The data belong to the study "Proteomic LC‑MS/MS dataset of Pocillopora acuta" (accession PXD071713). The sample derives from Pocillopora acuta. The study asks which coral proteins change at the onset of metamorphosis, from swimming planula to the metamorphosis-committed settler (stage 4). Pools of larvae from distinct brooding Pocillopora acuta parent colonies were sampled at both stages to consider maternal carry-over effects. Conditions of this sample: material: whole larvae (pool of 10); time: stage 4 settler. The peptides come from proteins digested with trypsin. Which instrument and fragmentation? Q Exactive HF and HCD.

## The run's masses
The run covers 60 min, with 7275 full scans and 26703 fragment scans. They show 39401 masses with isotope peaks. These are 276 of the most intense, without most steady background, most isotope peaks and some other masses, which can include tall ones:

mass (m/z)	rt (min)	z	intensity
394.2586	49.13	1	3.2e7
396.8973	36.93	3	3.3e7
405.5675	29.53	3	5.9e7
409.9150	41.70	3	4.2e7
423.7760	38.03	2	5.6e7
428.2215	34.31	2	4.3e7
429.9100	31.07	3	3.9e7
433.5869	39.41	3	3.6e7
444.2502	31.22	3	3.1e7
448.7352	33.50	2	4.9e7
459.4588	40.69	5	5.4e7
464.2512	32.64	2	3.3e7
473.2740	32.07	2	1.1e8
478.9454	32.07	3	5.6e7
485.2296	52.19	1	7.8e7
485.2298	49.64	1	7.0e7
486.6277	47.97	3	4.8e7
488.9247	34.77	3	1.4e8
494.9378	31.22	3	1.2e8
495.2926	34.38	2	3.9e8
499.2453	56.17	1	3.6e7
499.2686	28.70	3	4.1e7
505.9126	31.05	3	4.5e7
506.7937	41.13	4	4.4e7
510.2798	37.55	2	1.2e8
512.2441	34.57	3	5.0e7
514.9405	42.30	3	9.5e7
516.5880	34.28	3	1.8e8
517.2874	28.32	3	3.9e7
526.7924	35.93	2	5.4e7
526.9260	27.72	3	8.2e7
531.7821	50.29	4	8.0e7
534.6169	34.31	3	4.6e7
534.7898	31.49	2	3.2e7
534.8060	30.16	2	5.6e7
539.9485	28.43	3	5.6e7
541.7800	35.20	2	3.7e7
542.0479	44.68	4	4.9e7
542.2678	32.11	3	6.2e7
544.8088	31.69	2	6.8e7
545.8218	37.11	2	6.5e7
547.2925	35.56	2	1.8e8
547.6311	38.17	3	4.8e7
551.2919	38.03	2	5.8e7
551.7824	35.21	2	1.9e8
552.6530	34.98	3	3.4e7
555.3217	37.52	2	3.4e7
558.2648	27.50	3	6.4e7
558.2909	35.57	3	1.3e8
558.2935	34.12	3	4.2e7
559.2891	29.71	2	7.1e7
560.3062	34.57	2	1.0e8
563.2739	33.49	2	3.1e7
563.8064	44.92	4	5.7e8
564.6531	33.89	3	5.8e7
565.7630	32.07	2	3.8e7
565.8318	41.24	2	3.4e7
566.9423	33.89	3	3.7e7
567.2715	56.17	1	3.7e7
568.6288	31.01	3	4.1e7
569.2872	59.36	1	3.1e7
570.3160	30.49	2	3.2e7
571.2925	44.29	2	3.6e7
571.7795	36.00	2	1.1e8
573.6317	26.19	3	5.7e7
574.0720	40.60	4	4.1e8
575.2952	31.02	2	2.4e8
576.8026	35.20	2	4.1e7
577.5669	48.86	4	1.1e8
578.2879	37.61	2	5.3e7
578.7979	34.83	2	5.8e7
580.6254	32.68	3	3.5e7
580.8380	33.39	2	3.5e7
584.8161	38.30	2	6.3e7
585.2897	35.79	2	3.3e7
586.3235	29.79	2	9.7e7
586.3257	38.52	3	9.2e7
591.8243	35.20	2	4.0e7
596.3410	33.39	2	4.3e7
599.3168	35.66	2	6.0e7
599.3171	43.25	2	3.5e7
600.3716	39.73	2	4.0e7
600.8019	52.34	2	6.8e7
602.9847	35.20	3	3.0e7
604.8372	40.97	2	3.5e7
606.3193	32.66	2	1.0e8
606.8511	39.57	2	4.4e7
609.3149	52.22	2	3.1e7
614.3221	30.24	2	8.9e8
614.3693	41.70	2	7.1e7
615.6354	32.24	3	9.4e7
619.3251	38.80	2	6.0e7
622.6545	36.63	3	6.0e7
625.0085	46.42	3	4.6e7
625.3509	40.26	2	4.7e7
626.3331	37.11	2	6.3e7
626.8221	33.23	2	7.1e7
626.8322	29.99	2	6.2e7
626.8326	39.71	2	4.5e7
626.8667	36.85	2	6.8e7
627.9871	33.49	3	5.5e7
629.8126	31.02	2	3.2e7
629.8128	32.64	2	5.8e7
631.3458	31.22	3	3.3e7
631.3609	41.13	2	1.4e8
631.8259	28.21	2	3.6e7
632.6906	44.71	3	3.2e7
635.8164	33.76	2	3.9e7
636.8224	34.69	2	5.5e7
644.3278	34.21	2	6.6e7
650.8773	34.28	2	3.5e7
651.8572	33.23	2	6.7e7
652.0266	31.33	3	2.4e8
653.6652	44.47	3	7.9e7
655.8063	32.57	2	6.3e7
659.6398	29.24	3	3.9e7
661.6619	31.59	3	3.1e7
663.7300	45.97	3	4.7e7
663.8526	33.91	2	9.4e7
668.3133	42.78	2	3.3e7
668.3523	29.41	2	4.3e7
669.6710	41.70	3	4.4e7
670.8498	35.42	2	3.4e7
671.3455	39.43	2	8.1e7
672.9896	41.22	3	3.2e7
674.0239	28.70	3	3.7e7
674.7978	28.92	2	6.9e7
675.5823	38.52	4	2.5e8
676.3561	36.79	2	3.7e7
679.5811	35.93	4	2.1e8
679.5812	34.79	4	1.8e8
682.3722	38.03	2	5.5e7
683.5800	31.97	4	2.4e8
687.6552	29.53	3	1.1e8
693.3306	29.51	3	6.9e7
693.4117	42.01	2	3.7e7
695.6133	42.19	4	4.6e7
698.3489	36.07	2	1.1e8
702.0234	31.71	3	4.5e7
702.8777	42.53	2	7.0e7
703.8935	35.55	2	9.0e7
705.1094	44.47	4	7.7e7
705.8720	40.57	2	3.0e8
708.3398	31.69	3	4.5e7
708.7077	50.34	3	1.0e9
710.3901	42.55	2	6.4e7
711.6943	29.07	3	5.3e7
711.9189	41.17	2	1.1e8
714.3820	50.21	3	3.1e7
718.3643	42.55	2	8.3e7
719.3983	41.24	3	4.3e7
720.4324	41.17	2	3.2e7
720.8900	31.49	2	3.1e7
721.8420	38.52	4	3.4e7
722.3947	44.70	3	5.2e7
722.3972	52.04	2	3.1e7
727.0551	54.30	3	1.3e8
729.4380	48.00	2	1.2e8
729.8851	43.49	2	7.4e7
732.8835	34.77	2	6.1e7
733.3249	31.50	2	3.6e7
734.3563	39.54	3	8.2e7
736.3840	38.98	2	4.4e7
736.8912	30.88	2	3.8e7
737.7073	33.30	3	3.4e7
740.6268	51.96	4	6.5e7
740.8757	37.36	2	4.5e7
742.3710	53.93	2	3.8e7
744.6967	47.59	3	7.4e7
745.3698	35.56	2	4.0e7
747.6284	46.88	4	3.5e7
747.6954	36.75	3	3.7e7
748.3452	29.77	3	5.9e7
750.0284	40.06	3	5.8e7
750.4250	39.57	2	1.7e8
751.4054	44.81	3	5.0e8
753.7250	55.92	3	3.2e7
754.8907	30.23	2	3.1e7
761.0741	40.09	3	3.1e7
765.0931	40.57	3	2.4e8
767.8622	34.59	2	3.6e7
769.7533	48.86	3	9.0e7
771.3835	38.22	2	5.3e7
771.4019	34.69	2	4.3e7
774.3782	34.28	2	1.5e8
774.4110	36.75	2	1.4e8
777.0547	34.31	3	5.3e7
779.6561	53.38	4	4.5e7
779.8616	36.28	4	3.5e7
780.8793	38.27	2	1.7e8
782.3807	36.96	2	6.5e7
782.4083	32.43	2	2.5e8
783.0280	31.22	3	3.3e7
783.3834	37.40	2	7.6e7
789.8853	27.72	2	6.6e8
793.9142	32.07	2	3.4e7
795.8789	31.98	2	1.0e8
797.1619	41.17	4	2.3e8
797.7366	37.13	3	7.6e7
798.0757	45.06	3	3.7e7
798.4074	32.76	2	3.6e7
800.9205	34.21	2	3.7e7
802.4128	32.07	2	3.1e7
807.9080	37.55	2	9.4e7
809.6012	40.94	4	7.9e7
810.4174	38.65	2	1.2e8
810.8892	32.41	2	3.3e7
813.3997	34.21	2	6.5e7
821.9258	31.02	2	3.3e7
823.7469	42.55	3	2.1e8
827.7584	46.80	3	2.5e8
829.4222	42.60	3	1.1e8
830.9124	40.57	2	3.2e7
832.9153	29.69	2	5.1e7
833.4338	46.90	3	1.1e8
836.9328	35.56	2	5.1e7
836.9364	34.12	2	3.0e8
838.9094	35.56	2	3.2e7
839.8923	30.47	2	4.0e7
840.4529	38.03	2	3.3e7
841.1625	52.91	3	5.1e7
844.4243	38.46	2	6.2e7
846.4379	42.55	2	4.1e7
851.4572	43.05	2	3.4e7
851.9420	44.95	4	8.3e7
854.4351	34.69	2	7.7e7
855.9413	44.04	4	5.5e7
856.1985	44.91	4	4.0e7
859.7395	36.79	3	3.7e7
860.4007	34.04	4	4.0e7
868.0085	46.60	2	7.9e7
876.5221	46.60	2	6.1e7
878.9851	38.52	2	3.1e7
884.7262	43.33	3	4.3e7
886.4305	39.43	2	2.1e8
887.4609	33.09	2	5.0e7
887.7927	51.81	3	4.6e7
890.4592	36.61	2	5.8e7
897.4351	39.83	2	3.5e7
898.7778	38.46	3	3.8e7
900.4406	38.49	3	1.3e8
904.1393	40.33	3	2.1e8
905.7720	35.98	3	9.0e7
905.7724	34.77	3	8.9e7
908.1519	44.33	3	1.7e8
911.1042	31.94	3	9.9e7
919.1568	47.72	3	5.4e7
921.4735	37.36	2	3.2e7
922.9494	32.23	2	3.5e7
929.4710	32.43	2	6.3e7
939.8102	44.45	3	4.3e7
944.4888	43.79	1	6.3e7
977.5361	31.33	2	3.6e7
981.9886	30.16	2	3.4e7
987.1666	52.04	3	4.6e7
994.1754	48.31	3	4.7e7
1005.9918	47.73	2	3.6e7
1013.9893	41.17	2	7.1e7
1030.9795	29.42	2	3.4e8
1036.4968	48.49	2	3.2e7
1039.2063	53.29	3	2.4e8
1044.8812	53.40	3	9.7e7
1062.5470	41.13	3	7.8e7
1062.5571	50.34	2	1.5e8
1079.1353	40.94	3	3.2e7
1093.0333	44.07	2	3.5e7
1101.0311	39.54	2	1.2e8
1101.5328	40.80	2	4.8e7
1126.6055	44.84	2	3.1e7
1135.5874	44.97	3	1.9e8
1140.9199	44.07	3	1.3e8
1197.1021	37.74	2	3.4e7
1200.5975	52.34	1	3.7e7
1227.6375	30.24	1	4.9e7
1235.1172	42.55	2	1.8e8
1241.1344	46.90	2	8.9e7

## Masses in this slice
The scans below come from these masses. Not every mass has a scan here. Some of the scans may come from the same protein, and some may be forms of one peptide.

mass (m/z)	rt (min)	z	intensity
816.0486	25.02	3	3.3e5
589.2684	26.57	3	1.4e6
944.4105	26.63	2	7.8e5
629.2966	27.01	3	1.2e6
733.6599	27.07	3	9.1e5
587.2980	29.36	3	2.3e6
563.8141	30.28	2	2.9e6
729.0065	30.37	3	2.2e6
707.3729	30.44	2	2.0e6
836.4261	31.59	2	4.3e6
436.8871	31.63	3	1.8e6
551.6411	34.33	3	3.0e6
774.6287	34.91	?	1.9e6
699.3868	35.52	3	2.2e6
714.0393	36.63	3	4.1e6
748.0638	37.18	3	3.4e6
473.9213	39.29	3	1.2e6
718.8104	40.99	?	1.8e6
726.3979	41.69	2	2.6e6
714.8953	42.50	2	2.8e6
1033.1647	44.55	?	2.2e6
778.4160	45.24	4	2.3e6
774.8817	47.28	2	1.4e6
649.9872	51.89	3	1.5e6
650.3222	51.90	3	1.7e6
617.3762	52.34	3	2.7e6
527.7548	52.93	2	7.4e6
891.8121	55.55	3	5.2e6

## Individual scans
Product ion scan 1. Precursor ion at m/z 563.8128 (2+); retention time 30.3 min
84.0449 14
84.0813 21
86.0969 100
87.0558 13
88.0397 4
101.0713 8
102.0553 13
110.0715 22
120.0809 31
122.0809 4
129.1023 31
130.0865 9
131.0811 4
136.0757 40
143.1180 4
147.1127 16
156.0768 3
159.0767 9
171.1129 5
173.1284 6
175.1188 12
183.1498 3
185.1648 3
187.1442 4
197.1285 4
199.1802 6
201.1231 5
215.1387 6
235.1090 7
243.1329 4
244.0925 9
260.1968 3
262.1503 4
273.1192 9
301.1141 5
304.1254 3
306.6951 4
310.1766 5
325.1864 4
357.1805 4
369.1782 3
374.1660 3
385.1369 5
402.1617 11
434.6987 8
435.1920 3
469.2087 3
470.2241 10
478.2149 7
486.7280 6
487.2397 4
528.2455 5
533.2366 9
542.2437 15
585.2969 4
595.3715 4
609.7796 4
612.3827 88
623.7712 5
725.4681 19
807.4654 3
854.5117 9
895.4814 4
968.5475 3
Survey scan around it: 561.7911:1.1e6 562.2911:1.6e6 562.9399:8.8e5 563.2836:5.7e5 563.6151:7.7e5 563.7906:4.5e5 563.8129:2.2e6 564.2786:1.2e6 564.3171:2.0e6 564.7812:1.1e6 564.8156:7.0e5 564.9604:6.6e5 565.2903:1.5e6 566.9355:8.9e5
ID: TGNELPINLR
P(correct): 99%
Fragment annotation: immonium E-H2O at 84.04 | immonium L/I at 86.10 | immonium N at 87.06 | immonium E at 102.06 | a2+ at 131.08 | b2+ at 159.08 | y1+ at 175.12 | b3+ at 273.12 | internal GNE at 301.11 | y5++ at 306.70 | internal PIN at 325.19 | a4+ at 374.17 | b4-NH3+ at 385.14 | b4+ at 402.16 | y5+ at 612.38 | y6+ at 725.47 | y7+ at 854.51 | y8+ at 968.55

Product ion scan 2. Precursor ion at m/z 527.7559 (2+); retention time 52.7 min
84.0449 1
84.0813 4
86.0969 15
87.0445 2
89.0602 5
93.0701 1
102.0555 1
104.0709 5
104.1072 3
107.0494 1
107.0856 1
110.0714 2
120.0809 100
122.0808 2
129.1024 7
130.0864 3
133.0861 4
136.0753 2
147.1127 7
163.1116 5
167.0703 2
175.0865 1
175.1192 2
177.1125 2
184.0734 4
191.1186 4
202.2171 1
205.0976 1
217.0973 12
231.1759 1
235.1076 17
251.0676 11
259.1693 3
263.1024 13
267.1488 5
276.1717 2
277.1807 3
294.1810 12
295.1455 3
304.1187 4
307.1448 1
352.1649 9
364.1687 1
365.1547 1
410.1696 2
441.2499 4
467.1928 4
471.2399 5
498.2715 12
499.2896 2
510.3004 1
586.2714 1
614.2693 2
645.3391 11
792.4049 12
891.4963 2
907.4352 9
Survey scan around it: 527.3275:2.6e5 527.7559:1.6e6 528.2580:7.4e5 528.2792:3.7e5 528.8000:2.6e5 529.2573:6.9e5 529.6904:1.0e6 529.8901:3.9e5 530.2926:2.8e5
ID: unknown

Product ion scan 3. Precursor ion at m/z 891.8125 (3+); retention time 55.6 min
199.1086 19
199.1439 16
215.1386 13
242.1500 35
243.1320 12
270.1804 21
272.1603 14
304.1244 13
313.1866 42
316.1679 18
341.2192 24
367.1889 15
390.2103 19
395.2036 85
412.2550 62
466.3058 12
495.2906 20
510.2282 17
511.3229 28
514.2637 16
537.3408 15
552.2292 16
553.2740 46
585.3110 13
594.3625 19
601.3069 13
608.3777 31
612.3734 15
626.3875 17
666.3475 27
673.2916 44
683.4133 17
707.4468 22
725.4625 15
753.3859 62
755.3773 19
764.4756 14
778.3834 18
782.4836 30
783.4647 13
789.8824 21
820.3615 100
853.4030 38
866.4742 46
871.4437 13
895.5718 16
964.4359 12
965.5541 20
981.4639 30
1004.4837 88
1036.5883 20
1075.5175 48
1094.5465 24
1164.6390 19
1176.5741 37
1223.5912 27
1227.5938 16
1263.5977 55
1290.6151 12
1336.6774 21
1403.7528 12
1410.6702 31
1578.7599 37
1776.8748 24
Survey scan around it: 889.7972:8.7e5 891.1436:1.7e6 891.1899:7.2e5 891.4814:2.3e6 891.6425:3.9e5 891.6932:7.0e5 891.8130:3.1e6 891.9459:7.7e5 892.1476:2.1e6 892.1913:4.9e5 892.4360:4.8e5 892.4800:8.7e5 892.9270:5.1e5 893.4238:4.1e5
ID: no peptide assigned

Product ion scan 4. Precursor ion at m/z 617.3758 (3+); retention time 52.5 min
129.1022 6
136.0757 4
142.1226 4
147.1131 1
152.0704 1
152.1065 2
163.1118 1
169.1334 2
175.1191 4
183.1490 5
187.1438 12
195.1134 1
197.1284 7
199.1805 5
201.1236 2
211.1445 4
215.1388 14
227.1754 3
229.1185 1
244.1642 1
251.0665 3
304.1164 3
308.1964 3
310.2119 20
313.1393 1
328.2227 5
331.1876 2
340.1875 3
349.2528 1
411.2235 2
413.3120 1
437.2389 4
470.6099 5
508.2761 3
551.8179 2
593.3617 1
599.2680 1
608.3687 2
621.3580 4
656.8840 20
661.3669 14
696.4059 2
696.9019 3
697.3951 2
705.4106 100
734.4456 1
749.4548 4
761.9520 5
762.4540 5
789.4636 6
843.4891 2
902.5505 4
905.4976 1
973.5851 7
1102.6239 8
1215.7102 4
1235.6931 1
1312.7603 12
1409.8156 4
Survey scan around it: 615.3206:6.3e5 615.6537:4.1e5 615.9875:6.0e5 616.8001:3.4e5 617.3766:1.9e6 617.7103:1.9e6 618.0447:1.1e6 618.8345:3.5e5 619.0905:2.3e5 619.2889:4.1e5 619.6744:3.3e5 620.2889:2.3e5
ID: LTILPPIEALKPLFER
P(correct): 99%
Fragment annotation: y1+ at 175.12 | internal LP-CO at 183.15 | a2+ at 187.14 | internal PP at 195.11 | b2-H2O+ at 197.13 | internal IL-CO at 199.18 | internal LP at 211.14 | b2+ at 215.14 | internal IL at 227.18 | internal LPP at 308.20 | b3-H2O+ at 310.21 | b3+ at 328.22 | y5++ at 331.19 | internal PIE at 340.19 | internal PIEA at 411.22 | internal PPIE at 437.24 | internal PPIEA at 508.28 | y9++ at 551.82 | internal PPIEAL at 621.36 | y11++ at 656.88 | y5+ at 661.37 | y12-H2O++ at 696.41 | y12-NH3++ at 696.90 | y12++ at 705.41 | y13++ at 761.95 | y13++ 13C at 762.45 | y6+ at 789.46 | y7+ at 902.55 | y8+ at 973.59 | y9+ at 1102.62 | y10+ at 1215.71 | y11+ at 1312.76 | y12+ at 1409.82

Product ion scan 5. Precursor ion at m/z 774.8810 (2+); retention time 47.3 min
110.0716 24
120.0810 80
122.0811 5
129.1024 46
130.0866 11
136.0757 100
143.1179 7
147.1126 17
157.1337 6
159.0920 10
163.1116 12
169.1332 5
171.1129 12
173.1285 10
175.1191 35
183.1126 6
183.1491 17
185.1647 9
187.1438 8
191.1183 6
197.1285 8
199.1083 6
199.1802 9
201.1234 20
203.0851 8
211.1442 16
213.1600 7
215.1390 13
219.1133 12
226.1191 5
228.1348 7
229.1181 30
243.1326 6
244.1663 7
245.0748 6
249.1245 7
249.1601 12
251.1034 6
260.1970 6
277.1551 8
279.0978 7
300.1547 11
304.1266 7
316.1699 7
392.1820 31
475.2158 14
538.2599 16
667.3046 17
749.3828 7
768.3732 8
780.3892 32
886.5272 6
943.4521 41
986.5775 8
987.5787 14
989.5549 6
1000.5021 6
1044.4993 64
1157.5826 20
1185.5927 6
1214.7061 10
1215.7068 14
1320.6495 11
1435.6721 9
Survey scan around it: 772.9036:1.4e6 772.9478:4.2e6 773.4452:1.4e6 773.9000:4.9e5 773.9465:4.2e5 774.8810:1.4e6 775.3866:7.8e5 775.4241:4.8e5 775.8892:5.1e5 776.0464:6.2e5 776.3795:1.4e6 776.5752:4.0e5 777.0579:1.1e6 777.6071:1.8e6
ID: IDYLTYLETFDR
P(correct): 99%
Fragment annotation: immonium F at 120.08 | immonium Y at 136.08 | y1+ at 175.12 | internal LT-CO at 187.14 | internal LT-H2O at 197.13 | a2+ at 201.12 | internal LT at 215.14 | b2+ at 229.12 | internal LE at 243.13 | internal TF at 249.12 | internal YL-CO at 249.16 | internal DY-CO at 251.10 | internal YL at 277.16 | internal DY at 279.10 | b3+ at 392.18 | y4+ at 538.26 | y5+ at 667.30 | y6+ at 780.39 | y7+ at 943.45 | y8+ at 1044.50 | y9+ at 1157.58 | y10+ at 1320.65 | y11+ at 1435.67

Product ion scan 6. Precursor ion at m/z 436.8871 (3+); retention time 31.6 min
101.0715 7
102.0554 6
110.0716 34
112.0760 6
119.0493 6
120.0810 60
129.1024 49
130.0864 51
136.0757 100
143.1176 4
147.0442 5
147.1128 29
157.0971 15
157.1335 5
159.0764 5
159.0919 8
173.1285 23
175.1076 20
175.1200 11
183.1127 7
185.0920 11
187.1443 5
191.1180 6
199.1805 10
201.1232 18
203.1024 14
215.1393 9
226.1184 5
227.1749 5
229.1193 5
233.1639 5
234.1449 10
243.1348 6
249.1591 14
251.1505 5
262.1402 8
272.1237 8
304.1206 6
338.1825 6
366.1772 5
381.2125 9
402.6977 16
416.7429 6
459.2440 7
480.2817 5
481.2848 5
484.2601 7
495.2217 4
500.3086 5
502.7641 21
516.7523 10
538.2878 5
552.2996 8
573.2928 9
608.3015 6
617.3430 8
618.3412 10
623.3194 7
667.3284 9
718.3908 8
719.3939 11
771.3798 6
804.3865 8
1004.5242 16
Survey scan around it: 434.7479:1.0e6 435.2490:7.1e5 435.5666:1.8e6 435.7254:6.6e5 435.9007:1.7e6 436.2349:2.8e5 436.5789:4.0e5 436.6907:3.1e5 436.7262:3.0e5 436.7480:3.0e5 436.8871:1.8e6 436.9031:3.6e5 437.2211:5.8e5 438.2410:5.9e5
ID: YLDLHELYDK
P(correct): 99%
Fragment annotation: immonium E at 102.06 | immonium H at 110.07 | y1-H2O+ at 129.10 | y1-NH3+ at 130.09 | immonium Y at 136.08 | y1+ at 147.11 | a2+ at 249.16 | y2+ at 262.14 | internal DLH at 366.18 | y6++ at 402.70 | y7++ at 459.24 | internal DLHE at 495.22 | y8++ at 516.75 | y4+ at 538.29 | y9++ at 573.29 | y5+ at 667.33 | y6+ at 804.39
Probable co-eluting peptide: TTVGDLTHVFSK, 3+, precursor 435.57. Ions: b2+ at 203.10 | y2+ at 234.14 | y3+ at 381.21 | y4+ at 480.28 | y5+ at 617.34 | y6+ at 718.39

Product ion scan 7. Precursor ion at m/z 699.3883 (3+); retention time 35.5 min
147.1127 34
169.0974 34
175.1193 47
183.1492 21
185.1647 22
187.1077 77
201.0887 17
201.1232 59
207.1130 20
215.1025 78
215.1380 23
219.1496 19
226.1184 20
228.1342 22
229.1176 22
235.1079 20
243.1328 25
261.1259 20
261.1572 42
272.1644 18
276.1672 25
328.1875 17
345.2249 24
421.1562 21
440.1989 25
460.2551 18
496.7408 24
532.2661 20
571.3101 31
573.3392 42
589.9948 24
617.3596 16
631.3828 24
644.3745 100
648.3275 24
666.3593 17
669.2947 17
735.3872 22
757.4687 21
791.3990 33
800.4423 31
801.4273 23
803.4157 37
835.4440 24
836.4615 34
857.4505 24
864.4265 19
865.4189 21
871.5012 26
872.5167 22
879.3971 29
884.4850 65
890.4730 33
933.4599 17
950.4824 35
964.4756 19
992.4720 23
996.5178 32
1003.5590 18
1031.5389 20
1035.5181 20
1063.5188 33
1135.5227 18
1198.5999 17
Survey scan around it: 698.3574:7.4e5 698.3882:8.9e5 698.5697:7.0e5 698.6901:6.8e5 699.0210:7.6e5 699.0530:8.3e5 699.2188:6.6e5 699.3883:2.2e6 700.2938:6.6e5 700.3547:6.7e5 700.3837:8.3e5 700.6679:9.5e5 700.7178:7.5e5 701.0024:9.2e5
ID: DVLPALENNKEQISGLINK with an M+1 precursor
P(correct): 85%
Fragment annotation: y1+ at 147.11 | a2+ at 187.11 | b2+ at 215.10 | y2+ at 261.16 | b3+ at 328.19 | y16+++ at 589.99 | y6+ at 631.38 | y13-NH3++ at 735.39 | y14++ at 800.44 | y8+ at 872.52 | y16++ at 884.49

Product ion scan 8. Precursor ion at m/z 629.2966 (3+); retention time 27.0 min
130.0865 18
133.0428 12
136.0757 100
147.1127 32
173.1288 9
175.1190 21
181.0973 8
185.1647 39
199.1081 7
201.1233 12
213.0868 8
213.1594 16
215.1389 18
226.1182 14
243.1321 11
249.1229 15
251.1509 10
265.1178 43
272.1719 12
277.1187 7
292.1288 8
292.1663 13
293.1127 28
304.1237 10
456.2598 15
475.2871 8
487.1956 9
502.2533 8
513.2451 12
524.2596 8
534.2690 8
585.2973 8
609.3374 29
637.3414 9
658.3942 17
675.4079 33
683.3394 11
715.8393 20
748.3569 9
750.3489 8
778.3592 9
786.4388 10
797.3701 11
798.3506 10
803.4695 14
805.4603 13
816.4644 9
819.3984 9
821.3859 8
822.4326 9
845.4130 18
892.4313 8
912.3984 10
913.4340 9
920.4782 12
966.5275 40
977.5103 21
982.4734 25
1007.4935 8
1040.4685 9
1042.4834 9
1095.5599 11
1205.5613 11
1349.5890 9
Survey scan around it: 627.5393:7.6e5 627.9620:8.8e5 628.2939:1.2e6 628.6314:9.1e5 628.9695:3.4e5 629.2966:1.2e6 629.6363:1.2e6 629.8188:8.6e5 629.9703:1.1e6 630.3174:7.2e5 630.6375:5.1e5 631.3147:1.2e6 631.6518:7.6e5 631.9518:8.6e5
ID: YKPAGNM(ox)MGDFAQNVVK
P(correct): 85%
Fragment annotation: y1-NH3+ at 130.09 | immonium Y at 136.08 | y1+ at 147.11 | y3++ at 173.13 | internal PAG at 226.12 | b2+ at 292.17 | internal PAGNM(ox) at 487.20 | y6+ at 658.39 | b7+ at 778.36 | y7+ at 805.46 | y8+ at 920.48 | y9+ at 977.51
Probable co-eluting peptide: RGYFIC(cam)DQPYEPPSR, 3+, precursor 628.96. Ions: y1+ at 175.12 | y4+ at 456.26 | b4+ at 524.26 | y5+ at 585.30 | y7+ at 845.41 | b8+ at 1040.47

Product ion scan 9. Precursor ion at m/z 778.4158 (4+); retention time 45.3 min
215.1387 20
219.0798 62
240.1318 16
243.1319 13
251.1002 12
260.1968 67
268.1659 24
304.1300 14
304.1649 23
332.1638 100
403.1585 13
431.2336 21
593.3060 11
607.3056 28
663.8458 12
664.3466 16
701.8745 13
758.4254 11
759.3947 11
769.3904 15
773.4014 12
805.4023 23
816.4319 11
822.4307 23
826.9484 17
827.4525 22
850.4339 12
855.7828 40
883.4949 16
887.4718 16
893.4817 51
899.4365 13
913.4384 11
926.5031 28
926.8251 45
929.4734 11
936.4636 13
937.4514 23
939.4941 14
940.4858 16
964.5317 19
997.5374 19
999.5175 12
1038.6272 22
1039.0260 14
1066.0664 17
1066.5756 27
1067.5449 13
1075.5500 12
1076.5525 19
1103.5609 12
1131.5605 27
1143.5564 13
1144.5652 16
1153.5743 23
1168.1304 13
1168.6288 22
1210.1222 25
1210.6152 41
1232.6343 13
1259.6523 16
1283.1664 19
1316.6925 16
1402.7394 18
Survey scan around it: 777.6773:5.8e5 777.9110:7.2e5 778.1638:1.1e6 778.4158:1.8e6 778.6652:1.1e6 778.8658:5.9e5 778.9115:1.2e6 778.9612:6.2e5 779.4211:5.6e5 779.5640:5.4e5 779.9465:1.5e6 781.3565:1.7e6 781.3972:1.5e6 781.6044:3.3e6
ID: M(ox)ALVITEGFHDLLHIGNQTRPNIFDLK with an M+2 precursor
P(correct): 99%
Fragment annotation: internal IT at 215.14 | b2+ at 219.08 | y2+ at 260.20 | b3-CH4SO+ at 268.17 | a3+ at 304.16 | b3+ at 332.16 | b4+ at 431.23 | y11-H2O++ at 664.35 | y12++ at 701.87 | y13++ at 758.43 | parent-H2O++++ at 773.40 | y14++ at 826.95 | y14++ 13C at 827.45 | y22+++ at 855.78 | y15++ at 883.49 | y23+++ at 893.48 | y24+++ at 926.50 | b17++ at 939.49 | y17++ at 997.54 | y18++ at 1066.07 | y18++ 13C at 1066.58 | y20++ at 1168.13 | y20++ 13C at 1168.63 | y21++ at 1232.63 | y22++ at 1283.17 | y12+ at 1402.74

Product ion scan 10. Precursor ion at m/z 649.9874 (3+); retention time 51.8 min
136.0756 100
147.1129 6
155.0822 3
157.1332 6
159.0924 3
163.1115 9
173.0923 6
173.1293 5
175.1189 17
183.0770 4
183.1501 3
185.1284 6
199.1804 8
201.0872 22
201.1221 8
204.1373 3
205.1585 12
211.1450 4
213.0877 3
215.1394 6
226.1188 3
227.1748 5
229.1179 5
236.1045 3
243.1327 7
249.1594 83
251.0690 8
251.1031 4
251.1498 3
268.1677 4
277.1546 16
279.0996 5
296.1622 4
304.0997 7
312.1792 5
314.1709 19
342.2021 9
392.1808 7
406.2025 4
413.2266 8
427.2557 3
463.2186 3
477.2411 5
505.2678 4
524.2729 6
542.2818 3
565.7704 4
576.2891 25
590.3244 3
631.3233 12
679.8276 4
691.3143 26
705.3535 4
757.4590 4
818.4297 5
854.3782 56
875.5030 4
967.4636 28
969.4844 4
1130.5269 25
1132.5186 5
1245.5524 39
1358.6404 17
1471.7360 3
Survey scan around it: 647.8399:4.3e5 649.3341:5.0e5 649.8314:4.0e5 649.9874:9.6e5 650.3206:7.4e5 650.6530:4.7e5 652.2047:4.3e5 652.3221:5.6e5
ID: YIEALLDYLYDYTHR
P(correct): 99%
Fragment annotation: immonium Y at 136.08 | internal AL-CO at 157.13 | internal EA-CO at 173.09 | y1+ at 175.12 | internal EA-H2O at 183.08 | internal AL at 185.13 | internal LL-CO at 199.18 | internal EA at 201.09 | internal LD-CO at 201.12 | internal IE-CO at 215.14 | internal LL at 227.17 | internal LD at 229.12 | internal IE at 243.13 | a2+ at 249.16 | internal DY-CO at 251.10 | b2+ at 277.15 | internal DY at 279.10 | internal IEA-H2O at 296.16 | y2+ at 312.18 | internal IEA at 314.17 | internal LLD at 342.20 | internal LDY at 392.18 | b3+ at 406.20 | y3+ at 413.23 | internal IEAL at 427.26 | b4+ at 477.24 | internal LLDY at 505.27 | y8++ at 565.77 | y4+ at 576.29 | b5+ at 590.32 | y10++ at 679.83 | y5+ at 691.31 | b7+ at 818.43 | y6+ at 854.38 | y7+ at 967.46 | y8+ at 1130.53 | y9+ at 1245.55 | y10+ at 1358.64 | y11+ at 1471.74

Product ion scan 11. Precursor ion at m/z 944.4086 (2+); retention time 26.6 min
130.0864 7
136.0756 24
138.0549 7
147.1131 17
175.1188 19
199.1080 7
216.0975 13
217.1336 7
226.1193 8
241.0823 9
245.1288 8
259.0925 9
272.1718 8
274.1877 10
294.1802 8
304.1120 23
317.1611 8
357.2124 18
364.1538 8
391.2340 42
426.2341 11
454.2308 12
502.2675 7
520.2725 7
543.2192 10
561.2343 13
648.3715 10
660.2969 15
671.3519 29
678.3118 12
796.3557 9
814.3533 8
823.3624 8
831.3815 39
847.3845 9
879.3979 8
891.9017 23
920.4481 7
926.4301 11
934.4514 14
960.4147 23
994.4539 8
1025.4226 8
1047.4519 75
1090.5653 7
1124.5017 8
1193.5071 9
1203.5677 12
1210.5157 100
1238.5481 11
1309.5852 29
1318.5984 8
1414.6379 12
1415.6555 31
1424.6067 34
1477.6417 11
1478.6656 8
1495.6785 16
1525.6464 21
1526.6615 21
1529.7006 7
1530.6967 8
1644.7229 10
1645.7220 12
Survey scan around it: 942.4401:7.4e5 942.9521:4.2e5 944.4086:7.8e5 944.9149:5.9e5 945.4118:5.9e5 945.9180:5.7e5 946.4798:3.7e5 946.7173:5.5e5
ID: GGTFTDVYSEC(cam)PNGEVR
P(correct): 99%
Fragment annotation: immonium Y at 136.08 | y1+ at 175.12 | b3+ at 216.10 | y2+ at 274.19 | b6-H2O+ at 561.23 | b7-H2O+ at 660.30 | y6+ at 671.35 | b7+ at 678.31 | y7-NH3+ at 814.35 | b8-H2O+ at 823.36 | y7+ at 831.38 | y8+ at 960.41 | y9+ at 1047.45 | y10+ at 1210.52 | y11+ at 1309.59 | y12+ at 1424.61 | y13+ at 1525.65 | y13+ 13C at 1526.66
Probable co-eluting peptide: KIDNPDYFEDKEPFK, 2+, precursor 942.96. Ions: y1+ at 147.11 | y2+ at 294.18 | b3+ at 357.21 | y3+ at 391.23 | y4+ at 520.27 | y5+ at 648.37

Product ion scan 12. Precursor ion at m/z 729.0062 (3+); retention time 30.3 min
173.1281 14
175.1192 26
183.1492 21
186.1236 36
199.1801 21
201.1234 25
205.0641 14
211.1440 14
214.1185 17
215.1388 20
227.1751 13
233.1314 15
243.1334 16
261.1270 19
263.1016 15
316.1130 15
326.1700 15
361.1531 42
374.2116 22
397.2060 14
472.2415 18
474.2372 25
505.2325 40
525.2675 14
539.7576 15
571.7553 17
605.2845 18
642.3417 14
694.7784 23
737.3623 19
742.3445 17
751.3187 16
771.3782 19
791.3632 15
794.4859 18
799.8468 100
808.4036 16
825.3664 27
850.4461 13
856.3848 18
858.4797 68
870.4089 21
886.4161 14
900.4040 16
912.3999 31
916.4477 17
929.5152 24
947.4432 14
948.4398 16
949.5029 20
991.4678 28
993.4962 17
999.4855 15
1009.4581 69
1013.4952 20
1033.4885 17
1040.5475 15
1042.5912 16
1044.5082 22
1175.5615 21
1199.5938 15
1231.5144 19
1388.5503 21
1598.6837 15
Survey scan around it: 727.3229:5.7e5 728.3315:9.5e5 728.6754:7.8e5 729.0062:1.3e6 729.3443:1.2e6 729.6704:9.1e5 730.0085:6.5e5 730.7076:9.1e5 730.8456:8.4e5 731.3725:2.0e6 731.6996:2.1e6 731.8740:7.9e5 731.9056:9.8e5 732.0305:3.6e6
ID: NVM(ox)LLPLGAC(cam)DDGAHSQNEK
P(correct): 90%
Fragment annotation: a2+ at 186.12 | b2+ at 214.12 | b3+ at 361.15 | internal M(ox)LL at 374.21 | b4+ at 474.24 | y5+ at 605.28 | y13++ at 694.78 | y6+ at 742.34 | y14++ at 751.32 | y15++ at 799.85 | b16-H2O++ at 825.37 | y16++ at 856.38 | y8+ at 870.41 | y13+ at 1388.55 | y15+ at 1598.68

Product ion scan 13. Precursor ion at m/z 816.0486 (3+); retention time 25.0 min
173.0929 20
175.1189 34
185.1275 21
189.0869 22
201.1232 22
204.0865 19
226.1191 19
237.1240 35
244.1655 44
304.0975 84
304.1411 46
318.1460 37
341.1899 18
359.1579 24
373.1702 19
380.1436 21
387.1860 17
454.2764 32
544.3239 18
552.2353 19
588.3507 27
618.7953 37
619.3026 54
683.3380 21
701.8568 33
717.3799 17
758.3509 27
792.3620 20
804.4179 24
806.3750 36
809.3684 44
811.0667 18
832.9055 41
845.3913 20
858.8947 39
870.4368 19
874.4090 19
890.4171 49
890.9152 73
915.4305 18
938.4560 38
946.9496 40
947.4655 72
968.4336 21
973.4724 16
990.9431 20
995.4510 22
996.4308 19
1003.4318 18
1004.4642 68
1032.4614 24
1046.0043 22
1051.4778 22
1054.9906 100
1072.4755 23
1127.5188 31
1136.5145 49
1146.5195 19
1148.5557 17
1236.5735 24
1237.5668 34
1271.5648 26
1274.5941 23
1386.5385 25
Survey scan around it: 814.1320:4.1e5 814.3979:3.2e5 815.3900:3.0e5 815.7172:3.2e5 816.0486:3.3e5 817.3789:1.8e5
ID: ATYTDIDFDKEEYRQDLGHK with an M+2 precursor
P(correct): 99%
Fragment annotation: b2+ at 173.09 | b3-H2O+ at 318.15 | y3+ at 341.19 | internal DKE at 373.17 | internal YTD at 380.14 | internal KEE at 387.19 | y4+ at 454.28 | b5+ at 552.24 | y11++ at 701.86 | parent-H2O+++ at 809.37 | y13++ at 832.91 | b14++ at 874.41 | y14++ at 890.42 | y14++ 13C at 890.92 | y15-NH3++ at 938.46 | y15++ at 946.95 | y16-H2O++ at 995.45 | y16++ at 1004.46 | y17-H2O++ at 1046.00 | y17++ at 1054.99 | b18-NH3++ at 1072.48 | y18-H2O++ at 1127.52 | y18++ at 1136.51 | y10+ at 1274.59

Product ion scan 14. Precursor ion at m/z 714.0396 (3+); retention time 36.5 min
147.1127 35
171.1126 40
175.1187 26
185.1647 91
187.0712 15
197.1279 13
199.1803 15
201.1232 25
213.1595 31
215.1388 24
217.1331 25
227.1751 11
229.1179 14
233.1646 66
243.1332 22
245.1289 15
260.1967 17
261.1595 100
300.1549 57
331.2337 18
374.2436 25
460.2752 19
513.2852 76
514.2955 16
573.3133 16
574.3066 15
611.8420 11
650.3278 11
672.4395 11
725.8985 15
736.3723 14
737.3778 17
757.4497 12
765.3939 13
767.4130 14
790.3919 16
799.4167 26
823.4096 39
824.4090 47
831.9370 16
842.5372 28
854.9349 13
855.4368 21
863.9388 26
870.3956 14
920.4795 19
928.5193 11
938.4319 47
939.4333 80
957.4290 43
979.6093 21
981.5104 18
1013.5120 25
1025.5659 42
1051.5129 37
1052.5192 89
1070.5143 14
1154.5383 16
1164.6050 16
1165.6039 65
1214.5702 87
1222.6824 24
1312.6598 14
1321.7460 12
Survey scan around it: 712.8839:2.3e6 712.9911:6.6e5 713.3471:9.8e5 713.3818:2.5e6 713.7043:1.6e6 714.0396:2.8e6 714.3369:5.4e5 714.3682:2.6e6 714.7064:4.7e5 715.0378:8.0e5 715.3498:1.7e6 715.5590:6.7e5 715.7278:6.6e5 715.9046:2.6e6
ID: IGELEM(ox)EVNEHGIVIEALK with an M+1 precursor
P(correct): 99%
Fragment annotation: y1+ at 147.11 | b2+ at 171.11 | y2+ at 260.20 | b3+ at 300.15 | y3+ at 331.23 | y4+ at 460.28 | y11++ at 611.84 | y13++ at 725.90 | y14-CH4SO++ at 767.41 | y14++ at 799.42 | y15-CH4SO++ at 831.94 | y8+ at 842.54 | y15-H2O++ at 854.93 | y15-H2O++ 13C at 855.44 | y15++ at 863.94 | y16++ at 920.48 | y18-CH4SO++ at 981.51 | y18++ at 1013.51 | y11+ at 1222.68 | y12+ at 1321.75

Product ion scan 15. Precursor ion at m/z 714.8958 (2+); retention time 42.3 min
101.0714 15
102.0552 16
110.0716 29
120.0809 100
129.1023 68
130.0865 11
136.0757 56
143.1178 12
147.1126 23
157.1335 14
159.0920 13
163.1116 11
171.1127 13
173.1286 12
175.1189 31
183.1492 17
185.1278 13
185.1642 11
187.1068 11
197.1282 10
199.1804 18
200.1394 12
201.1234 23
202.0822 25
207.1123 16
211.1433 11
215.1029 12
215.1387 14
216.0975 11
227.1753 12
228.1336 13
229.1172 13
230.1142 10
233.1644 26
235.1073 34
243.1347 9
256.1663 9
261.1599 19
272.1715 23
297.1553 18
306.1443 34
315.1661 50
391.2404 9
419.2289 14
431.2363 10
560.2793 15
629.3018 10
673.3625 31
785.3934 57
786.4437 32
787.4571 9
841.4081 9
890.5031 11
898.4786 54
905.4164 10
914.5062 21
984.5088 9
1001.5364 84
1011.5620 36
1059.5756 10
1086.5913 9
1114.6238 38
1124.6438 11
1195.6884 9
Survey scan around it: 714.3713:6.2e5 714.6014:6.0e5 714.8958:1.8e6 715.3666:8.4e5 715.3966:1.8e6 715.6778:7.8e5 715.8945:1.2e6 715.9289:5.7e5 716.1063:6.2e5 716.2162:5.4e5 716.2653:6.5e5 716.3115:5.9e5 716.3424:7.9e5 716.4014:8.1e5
ID: NSLLSQILEQGAR
P(correct): 99%
Fragment annotation: immonium Q at 101.07 | immonium E at 102.06 | y1+ at 175.12 | b2+ at 202.08 | b3-H2O+ at 297.16 | b3+ at 315.17 | y4+ at 431.24 | y5+ at 560.28 | y6+ at 673.36 | y7+ at 786.44 | y8+ at 914.51 | y9-NH3+ at 984.51 | y9+ at 1001.54 | y10+ at 1114.62

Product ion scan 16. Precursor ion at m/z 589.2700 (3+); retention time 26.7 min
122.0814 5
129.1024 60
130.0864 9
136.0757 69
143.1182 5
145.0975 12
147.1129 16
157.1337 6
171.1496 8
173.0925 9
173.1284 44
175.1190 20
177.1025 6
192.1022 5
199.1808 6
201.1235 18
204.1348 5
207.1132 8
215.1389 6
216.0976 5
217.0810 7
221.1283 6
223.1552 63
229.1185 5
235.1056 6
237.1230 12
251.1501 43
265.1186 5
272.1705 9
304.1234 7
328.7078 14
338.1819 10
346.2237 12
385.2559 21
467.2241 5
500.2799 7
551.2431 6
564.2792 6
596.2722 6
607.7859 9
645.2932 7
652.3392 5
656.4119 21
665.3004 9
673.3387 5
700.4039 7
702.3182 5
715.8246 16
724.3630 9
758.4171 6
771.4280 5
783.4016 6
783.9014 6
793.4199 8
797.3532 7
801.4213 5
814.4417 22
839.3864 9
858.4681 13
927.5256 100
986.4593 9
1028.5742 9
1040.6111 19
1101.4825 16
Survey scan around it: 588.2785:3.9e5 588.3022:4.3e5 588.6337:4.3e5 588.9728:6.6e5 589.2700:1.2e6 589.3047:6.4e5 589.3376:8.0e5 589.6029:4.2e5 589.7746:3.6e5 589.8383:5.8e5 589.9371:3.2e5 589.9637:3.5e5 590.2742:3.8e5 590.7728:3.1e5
ID: ATYTDIDFDKEEYR
P(correct): 99%
Fragment annotation: immonium Y at 136.08 | a2+ at 145.10 | b2+ at 173.09 | y1+ at 175.12 | y2+ at 338.18 | y3+ at 467.22 | y8++ at 551.24 | y4+ at 596.27 | y9++ at 607.79 | y10++ at 665.30 | y11++ at 715.82 | y5+ at 724.36 | y12++ at 797.35 | y6+ at 839.39 | y7+ at 986.46 | y8+ at 1101.48

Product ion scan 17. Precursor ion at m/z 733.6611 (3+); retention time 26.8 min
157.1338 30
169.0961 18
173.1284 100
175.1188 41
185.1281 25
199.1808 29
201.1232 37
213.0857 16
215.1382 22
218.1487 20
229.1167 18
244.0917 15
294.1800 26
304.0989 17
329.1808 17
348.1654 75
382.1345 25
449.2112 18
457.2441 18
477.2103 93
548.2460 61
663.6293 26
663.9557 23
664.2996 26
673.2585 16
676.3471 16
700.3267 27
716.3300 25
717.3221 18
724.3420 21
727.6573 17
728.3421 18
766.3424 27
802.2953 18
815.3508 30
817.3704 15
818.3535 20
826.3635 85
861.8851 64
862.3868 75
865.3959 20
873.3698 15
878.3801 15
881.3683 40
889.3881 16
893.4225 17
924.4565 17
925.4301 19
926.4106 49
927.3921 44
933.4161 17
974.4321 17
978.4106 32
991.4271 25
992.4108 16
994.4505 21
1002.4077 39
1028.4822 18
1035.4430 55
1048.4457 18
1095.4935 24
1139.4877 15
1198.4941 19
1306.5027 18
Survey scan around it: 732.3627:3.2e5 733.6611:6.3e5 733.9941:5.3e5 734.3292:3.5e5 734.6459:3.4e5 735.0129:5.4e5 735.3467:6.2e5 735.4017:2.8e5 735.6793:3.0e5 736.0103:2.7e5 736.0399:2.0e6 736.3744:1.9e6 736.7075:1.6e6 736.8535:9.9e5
ID: (pyro)-QVHEAPAMTLDRDMC(cam)DQAK
P(correct): 90%
Fragment annotation: y2-NH3+ at 201.12 | y2+ at 218.15 | y3-NH3+ at 329.18 | b3+ at 348.17 | b4+ at 477.21 | b5+ at 548.25 | y17+++ at 663.63 | b7+ at 716.33 | b13++ at 724.34 | parent-H2O+++ at 727.66 | y14-H2O++ at 817.37 | y14++ at 826.36 | y15++ at 861.89 | y15++ 13C at 862.39 | y16++ at 926.41 | b16++ at 927.39 | b17++ at 991.43

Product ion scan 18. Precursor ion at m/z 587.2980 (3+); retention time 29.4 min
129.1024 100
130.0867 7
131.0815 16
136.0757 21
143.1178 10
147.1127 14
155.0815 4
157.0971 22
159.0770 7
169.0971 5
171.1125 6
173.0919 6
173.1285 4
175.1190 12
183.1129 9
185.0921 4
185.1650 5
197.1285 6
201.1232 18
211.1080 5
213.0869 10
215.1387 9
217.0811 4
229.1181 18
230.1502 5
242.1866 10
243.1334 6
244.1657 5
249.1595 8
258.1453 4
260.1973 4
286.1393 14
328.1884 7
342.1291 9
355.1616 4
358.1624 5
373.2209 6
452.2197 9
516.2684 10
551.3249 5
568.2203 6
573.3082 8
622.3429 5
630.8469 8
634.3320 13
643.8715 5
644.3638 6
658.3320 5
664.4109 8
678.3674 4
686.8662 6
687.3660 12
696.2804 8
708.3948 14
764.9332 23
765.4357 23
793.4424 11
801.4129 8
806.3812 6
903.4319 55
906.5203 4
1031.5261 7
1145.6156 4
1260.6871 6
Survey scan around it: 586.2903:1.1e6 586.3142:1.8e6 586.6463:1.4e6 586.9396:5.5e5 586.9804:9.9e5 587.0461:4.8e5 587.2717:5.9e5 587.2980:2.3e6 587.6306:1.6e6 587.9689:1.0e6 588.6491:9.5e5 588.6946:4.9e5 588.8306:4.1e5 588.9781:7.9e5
ID: SAPDEPEQLELEFKK
P(correct): 99%
Fragment annotation: y1-H2O+ at 129.10 | y1-NH3+ at 130.09 | a2+ at 131.08 | y1+ at 147.11 | b2+ at 159.08 | y4+ at 551.32 | y9-H2O++ at 573.31 | y10-NH3++ at 622.34 | y10++ at 630.85 | y5+ at 664.41 | y11-NH3++ at 686.87 | y6+ at 793.44 | y13++ at 801.41 | y7+ at 906.52 | y9-H2O+ at 1145.62 | y10+ at 1260.69

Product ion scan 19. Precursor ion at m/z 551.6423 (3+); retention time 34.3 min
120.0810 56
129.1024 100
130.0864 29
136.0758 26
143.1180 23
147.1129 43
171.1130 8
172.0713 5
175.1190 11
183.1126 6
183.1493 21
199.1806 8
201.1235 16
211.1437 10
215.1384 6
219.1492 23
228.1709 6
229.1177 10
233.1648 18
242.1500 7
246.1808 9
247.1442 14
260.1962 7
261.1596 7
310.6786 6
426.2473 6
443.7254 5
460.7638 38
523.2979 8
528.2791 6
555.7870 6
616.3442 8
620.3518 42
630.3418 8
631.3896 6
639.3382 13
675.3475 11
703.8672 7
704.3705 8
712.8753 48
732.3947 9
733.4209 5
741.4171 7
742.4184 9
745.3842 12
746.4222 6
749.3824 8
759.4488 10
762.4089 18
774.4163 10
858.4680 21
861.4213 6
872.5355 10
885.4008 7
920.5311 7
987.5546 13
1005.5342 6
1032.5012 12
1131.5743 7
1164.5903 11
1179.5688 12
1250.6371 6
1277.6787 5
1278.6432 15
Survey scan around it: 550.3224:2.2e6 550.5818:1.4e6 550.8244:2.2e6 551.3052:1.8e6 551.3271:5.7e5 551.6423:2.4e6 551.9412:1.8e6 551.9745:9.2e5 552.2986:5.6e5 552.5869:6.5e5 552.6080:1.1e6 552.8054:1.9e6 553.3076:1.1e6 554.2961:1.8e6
ID: KVFIEDLREEFVK with an M+1 precursor
P(correct): 99%
Fragment annotation: immonium F at 120.08 | y1-H2O+ at 129.10 | y1-NH3+ at 130.09 | y1+ at 147.11 | b2-NH3+ at 211.14 | b2+ at 228.17 | y2+ at 246.18 | y7++ at 460.76 | internal LREE at 528.28 | b10++ at 630.34 | y10++ at 639.34 | b11++ at 703.87 | y11-NH3++ at 704.37 | y11++ at 712.88 | b6+ at 732.39 | y12++ at 762.41 | y7+ at 920.53 | y9+ at 1164.59 | y10+ at 1277.68

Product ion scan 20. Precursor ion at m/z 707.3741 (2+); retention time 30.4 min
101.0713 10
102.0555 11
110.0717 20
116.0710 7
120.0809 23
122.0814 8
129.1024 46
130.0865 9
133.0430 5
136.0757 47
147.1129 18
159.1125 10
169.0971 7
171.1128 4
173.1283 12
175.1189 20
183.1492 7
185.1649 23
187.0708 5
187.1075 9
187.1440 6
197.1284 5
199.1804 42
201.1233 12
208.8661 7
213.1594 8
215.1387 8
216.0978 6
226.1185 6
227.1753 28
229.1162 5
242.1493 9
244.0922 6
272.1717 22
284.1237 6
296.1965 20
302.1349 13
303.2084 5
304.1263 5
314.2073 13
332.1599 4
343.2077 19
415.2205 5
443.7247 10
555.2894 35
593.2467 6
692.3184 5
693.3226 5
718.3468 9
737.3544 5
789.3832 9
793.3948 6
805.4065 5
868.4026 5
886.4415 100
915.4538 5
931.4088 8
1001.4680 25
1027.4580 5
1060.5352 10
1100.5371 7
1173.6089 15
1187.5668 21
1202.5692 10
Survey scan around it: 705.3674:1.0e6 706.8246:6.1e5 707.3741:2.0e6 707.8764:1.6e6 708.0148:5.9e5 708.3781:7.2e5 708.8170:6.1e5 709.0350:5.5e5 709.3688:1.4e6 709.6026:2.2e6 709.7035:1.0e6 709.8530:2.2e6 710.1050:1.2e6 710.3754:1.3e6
ID: LLSVDPAYPDAPR
P(correct): 99%
Fragment annotation: immonium Y at 136.08 | internal SV-CO at 159.11 | internal PA at 169.10 | internal LS-CO at 173.13 | y1+ at 175.12 | internal DA at 187.07 | internal SV at 187.11 | a2+ at 199.18 | internal LS at 201.12 | b2+ at 227.18 | y2+ at 272.17 | internal DPA at 284.12 | b3-H2O+ at 296.20 | internal SVD at 302.13 | b3+ at 314.21 | internal PAY at 332.16 | y3+ at 343.21 | internal LSVD at 415.22 | y8++ at 443.72 | y5+ at 555.29 | y6+ at 718.35 | y7+ at 789.38 | y8+ at 886.44 | y9+ at 1001.47 | y10+ at 1100.54 | y11+ at 1187.57

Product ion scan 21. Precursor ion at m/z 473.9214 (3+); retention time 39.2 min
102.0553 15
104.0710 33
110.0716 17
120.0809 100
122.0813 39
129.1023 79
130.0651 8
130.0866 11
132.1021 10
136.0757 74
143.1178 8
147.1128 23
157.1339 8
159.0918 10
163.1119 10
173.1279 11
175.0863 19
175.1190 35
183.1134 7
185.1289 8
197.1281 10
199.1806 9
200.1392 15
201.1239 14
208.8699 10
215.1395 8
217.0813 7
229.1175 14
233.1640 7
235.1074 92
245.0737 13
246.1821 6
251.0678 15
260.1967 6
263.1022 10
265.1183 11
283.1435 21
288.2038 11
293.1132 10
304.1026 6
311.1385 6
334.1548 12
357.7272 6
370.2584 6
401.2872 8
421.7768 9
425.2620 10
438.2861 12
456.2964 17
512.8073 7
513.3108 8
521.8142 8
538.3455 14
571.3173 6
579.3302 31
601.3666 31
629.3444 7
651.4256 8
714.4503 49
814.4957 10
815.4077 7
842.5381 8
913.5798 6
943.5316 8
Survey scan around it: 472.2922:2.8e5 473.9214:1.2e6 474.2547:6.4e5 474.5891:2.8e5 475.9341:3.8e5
ID: DFDEAKLEALLR
P(correct): 99%
Fragment annotation: immonium E at 102.06 | immonium F at 120.08 | y1+ at 175.12 | a2+ at 235.11 | b2+ at 263.10 | y2+ at 288.20 | y6++ at 357.73 | y3+ at 401.29 | y7++ at 421.78 | y9-H2O++ at 512.81 | y9-H2O++ 13C at 513.31 | y9++ at 521.81 | y10++ at 579.33 | y5+ at 601.37 | y6+ at 714.45 | y7+ at 842.54 | y8+ at 913.58

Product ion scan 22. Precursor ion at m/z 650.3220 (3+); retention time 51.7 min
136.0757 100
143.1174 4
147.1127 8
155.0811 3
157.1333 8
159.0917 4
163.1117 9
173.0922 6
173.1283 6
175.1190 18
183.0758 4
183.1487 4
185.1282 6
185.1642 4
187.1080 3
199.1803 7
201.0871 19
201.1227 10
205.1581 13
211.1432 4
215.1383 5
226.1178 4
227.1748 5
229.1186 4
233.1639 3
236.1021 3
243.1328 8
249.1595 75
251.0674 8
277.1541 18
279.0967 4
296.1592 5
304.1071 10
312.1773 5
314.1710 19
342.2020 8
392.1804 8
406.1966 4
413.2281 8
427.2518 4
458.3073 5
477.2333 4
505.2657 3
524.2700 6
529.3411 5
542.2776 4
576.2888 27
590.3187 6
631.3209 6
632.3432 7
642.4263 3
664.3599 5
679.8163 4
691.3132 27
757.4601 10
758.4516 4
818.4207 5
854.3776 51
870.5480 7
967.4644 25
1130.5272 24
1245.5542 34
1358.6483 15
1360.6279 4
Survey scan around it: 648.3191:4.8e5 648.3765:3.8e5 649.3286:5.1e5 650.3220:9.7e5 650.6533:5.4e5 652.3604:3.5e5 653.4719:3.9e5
ID: YIEALLDYLYDYTHR with an M+1 precursor
P(correct): 99%
Fragment annotation: immonium Y at 136.08 | internal AL-CO at 157.13 | internal EA-CO at 173.09 | y1+ at 175.12 | internal EA-H2O at 183.08 | internal AL at 185.13 | internal LL-CO at 199.18 | internal EA at 201.09 | internal LD-CO at 201.12 | internal IE-CO at 215.14 | internal LL at 227.17 | internal LD at 229.12 | internal IE at 243.13 | a2+ at 249.16 | b2+ at 277.15 | internal DY at 279.10 | internal IEA-H2O at 296.16 | y2+ at 312.18 | internal IEA at 314.17 | internal LLD at 342.20 | internal LDY at 392.18 | b3+ at 406.20 | y3+ at 413.23 | internal IEAL at 427.25 | b4+ at 477.23 | internal LLDY at 505.27 | y4+ at 576.29 | b5+ at 590.32 | y10++ at 679.82 | y5+ at 691.31 | b7+ at 818.42 | y6+ at 854.38 | y7+ at 967.46 | y8+ at 1130.53 | y9+ at 1245.55 | y10+ at 1358.65

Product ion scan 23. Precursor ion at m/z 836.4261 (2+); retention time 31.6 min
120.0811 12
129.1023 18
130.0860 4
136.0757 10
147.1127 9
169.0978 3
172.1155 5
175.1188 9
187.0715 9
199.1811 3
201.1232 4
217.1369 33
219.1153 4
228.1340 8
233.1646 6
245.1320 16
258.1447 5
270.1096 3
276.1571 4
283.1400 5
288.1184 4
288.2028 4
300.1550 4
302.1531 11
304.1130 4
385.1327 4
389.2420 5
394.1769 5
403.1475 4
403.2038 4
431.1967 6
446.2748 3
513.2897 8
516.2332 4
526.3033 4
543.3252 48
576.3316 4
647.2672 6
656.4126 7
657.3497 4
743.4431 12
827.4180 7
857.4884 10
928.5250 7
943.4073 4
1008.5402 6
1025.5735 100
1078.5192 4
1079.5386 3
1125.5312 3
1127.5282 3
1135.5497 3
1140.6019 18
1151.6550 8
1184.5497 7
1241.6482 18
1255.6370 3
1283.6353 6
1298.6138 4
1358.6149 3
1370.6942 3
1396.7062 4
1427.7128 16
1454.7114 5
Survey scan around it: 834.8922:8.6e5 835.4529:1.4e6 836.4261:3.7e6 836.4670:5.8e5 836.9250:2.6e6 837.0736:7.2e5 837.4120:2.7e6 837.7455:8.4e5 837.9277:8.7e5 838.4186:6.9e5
ID: MLGETDPANSLPGTIR
P(correct): 99%
Fragment annotation: internal PA at 169.10 | y1+ at 175.12 | internal GE at 187.07 | internal SL at 201.12 | a2+ at 217.14 | b2+ at 245.13 | internal GET-H2O at 270.11 | internal PAN at 283.14 | internal GET at 288.12 | y2+ at 288.20 | internal LGE at 300.16 | b3+ at 302.15 | internal GETD at 403.15 | a4+ at 403.20 | b4+ at 431.20 | y4+ at 446.27 | y10++ at 513.29 | y5-NH3+ at 526.30 | y5+ at 543.33 | b6+ at 647.27 | y6+ at 656.41 | y7+ at 743.44 | parent-H2O++ at 827.42 | y8+ at 857.49 | y9+ at 928.53 | y10-NH3+ at 1008.54 | y10+ at 1025.57 | y11+ at 1140.60 | y12+ at 1241.65 | y13+ at 1370.69 | y14+ at 1427.71

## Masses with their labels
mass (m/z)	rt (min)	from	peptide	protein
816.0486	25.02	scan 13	ATYTDIDFDKEEYRQDLGHK with an M+2 precursor	Peptidase M20 dimerisation domain-containing protein (A0AAU9VWQ3)
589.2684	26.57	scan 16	ATYTDIDFDKEEYR	Peptidase M20 dimerisation domain-containing protein (A0AAU9VWQ3)
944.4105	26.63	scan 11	GGTFTDVYSEC(cam)PNGEVR	Hydantoinase/oxoprolinase N-terminal domain-containing protein (A0A3M6UKE2)
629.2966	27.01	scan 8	YKPAGNM(ox)MGDFAQNVVK	SCP domain-containing protein (A0A3M6U824)
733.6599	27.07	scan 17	(pyro)-QVHEAPAMTLDRDMC(cam)DQAK	SCP domain-containing protein (A0A3M6U824)
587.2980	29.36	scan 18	SAPDEPEQLELEFKK	Argininosuccinate synthase (A0AAU9VL00)
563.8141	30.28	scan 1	TGNELPINLR	Peptidase M20 dimerisation domain-containing protein (A0AAU9VWQ3)
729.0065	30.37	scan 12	NVM(ox)LLPLGAC(cam)DDGAHSQNEK	Peptidase M20 dimerisation domain-containing protein (A0AAU9VWQ3)
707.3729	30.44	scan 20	LLSVDPAYPDAPR	Hydantoinase/oxoprolinase N-terminal domain-containing protein (A0A3M6UKE2)
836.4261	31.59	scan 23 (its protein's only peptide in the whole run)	MLGETDPANSLPGTIR	Nucleoside diphosphate kinase (A0A3M6UPM8) (rests on one peptide)
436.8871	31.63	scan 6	YLDLHELYDK	Matrin-type domain-containing protein (A0A3M6TXH8)
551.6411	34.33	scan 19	KVFIEDLREEFVK with an M+1 precursor	Argininosuccinate synthase (A0AAU9VL00)
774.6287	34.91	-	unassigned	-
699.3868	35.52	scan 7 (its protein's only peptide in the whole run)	DVLPALENNKEQISGLINK with an M+1 precursor	Prefoldin subunit 2 (A0A3M6TNW9) (rests on one peptide)
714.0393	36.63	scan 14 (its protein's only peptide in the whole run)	IGELEM(ox)EVNEHGIVIEALK with an M+1 precursor	Prefoldin subunit 2 (A0A3M6TNW9) (rests on one peptide)
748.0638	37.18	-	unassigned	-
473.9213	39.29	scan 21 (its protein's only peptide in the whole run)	DFDEAKLEALLR	RRM domain-containing protein (A0A3M6U7T0) (rests on one peptide)
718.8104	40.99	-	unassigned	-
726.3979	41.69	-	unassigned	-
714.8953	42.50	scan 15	NSLLSQILEQGAR	Programmed cell death protein 5 (A0A3M6V0U2)
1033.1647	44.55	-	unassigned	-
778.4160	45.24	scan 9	M(ox)ALVITEGFHDLLHIGNQTRPNIFDLK with an M+2 precursor	Hydantoinase/oxoprolinase N-terminal domain-containing protein (A0A3M6UKE2)
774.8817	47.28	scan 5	IDYLTYLETFDR	Matrin-type domain-containing protein (A0A3M6TXH8)
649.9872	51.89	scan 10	YIEALLDYLYDYTHR	Matrin-type domain-containing protein (A0A3M6TXH8)
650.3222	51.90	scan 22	YIEALLDYLYDYTHR with an M+1 precursor	Matrin-type domain-containing protein (A0A3M6TXH8)
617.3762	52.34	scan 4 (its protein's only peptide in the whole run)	LTILPPIEALKPLFER	alanine transaminase (A0A3M6THP0) (rests on one peptide)
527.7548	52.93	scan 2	unassigned	-
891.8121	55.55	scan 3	unassigned	-

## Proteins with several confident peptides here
- Scans 1, 12, 13 and 16: 4 peptides of Peptidase M20 dimerisation domain-containing protein (PMEA_00025519, A0AAU9VWQ3, Pocillopora meandrina). These scans cover residues 153-162, 278-297 and 434-453 of its 477 residues.
- Scans 5, 6, 10 and 22: 3 peptides of Matrin-type domain-containing protein (pdam_00002086, A0A3M6TXH8, Pocillopora damicornis). These scans cover residues 139-148, 158-169 and 185-199 of its 453 residues.
- Scans 7 and 14: 2 peptides of Prefoldin subunit 2 (pdam_00001842, A0A3M6TNW9, Pocillopora damicornis). These scans cover residues 38-56 and 79-97 of its 148 residues.
- Scans 8 and 17: 2 peptides of SCP domain-containing protein (pdam_00009151, A0A3M6U824, Pocillopora damicornis). These scans cover residues 115-133 and 234-250 of its 316 residues.
- Scans 9, 11 and 20: 3 peptides of Hydantoinase/oxoprolinase N-terminal domain-containing protein (pdam_00017395, A0A3M6UKE2, Pocillopora damicornis). These scans cover residues 22-38, 42-54 and 102-128 of its 422 residues.
- Scans 18 and 19: 2 peptides of Argininosuccinate synthase (PMEA_00010796, A0AAU9VL00, Pocillopora meandrina). These scans cover residues 59-71 and 216-230 of its 418 residues.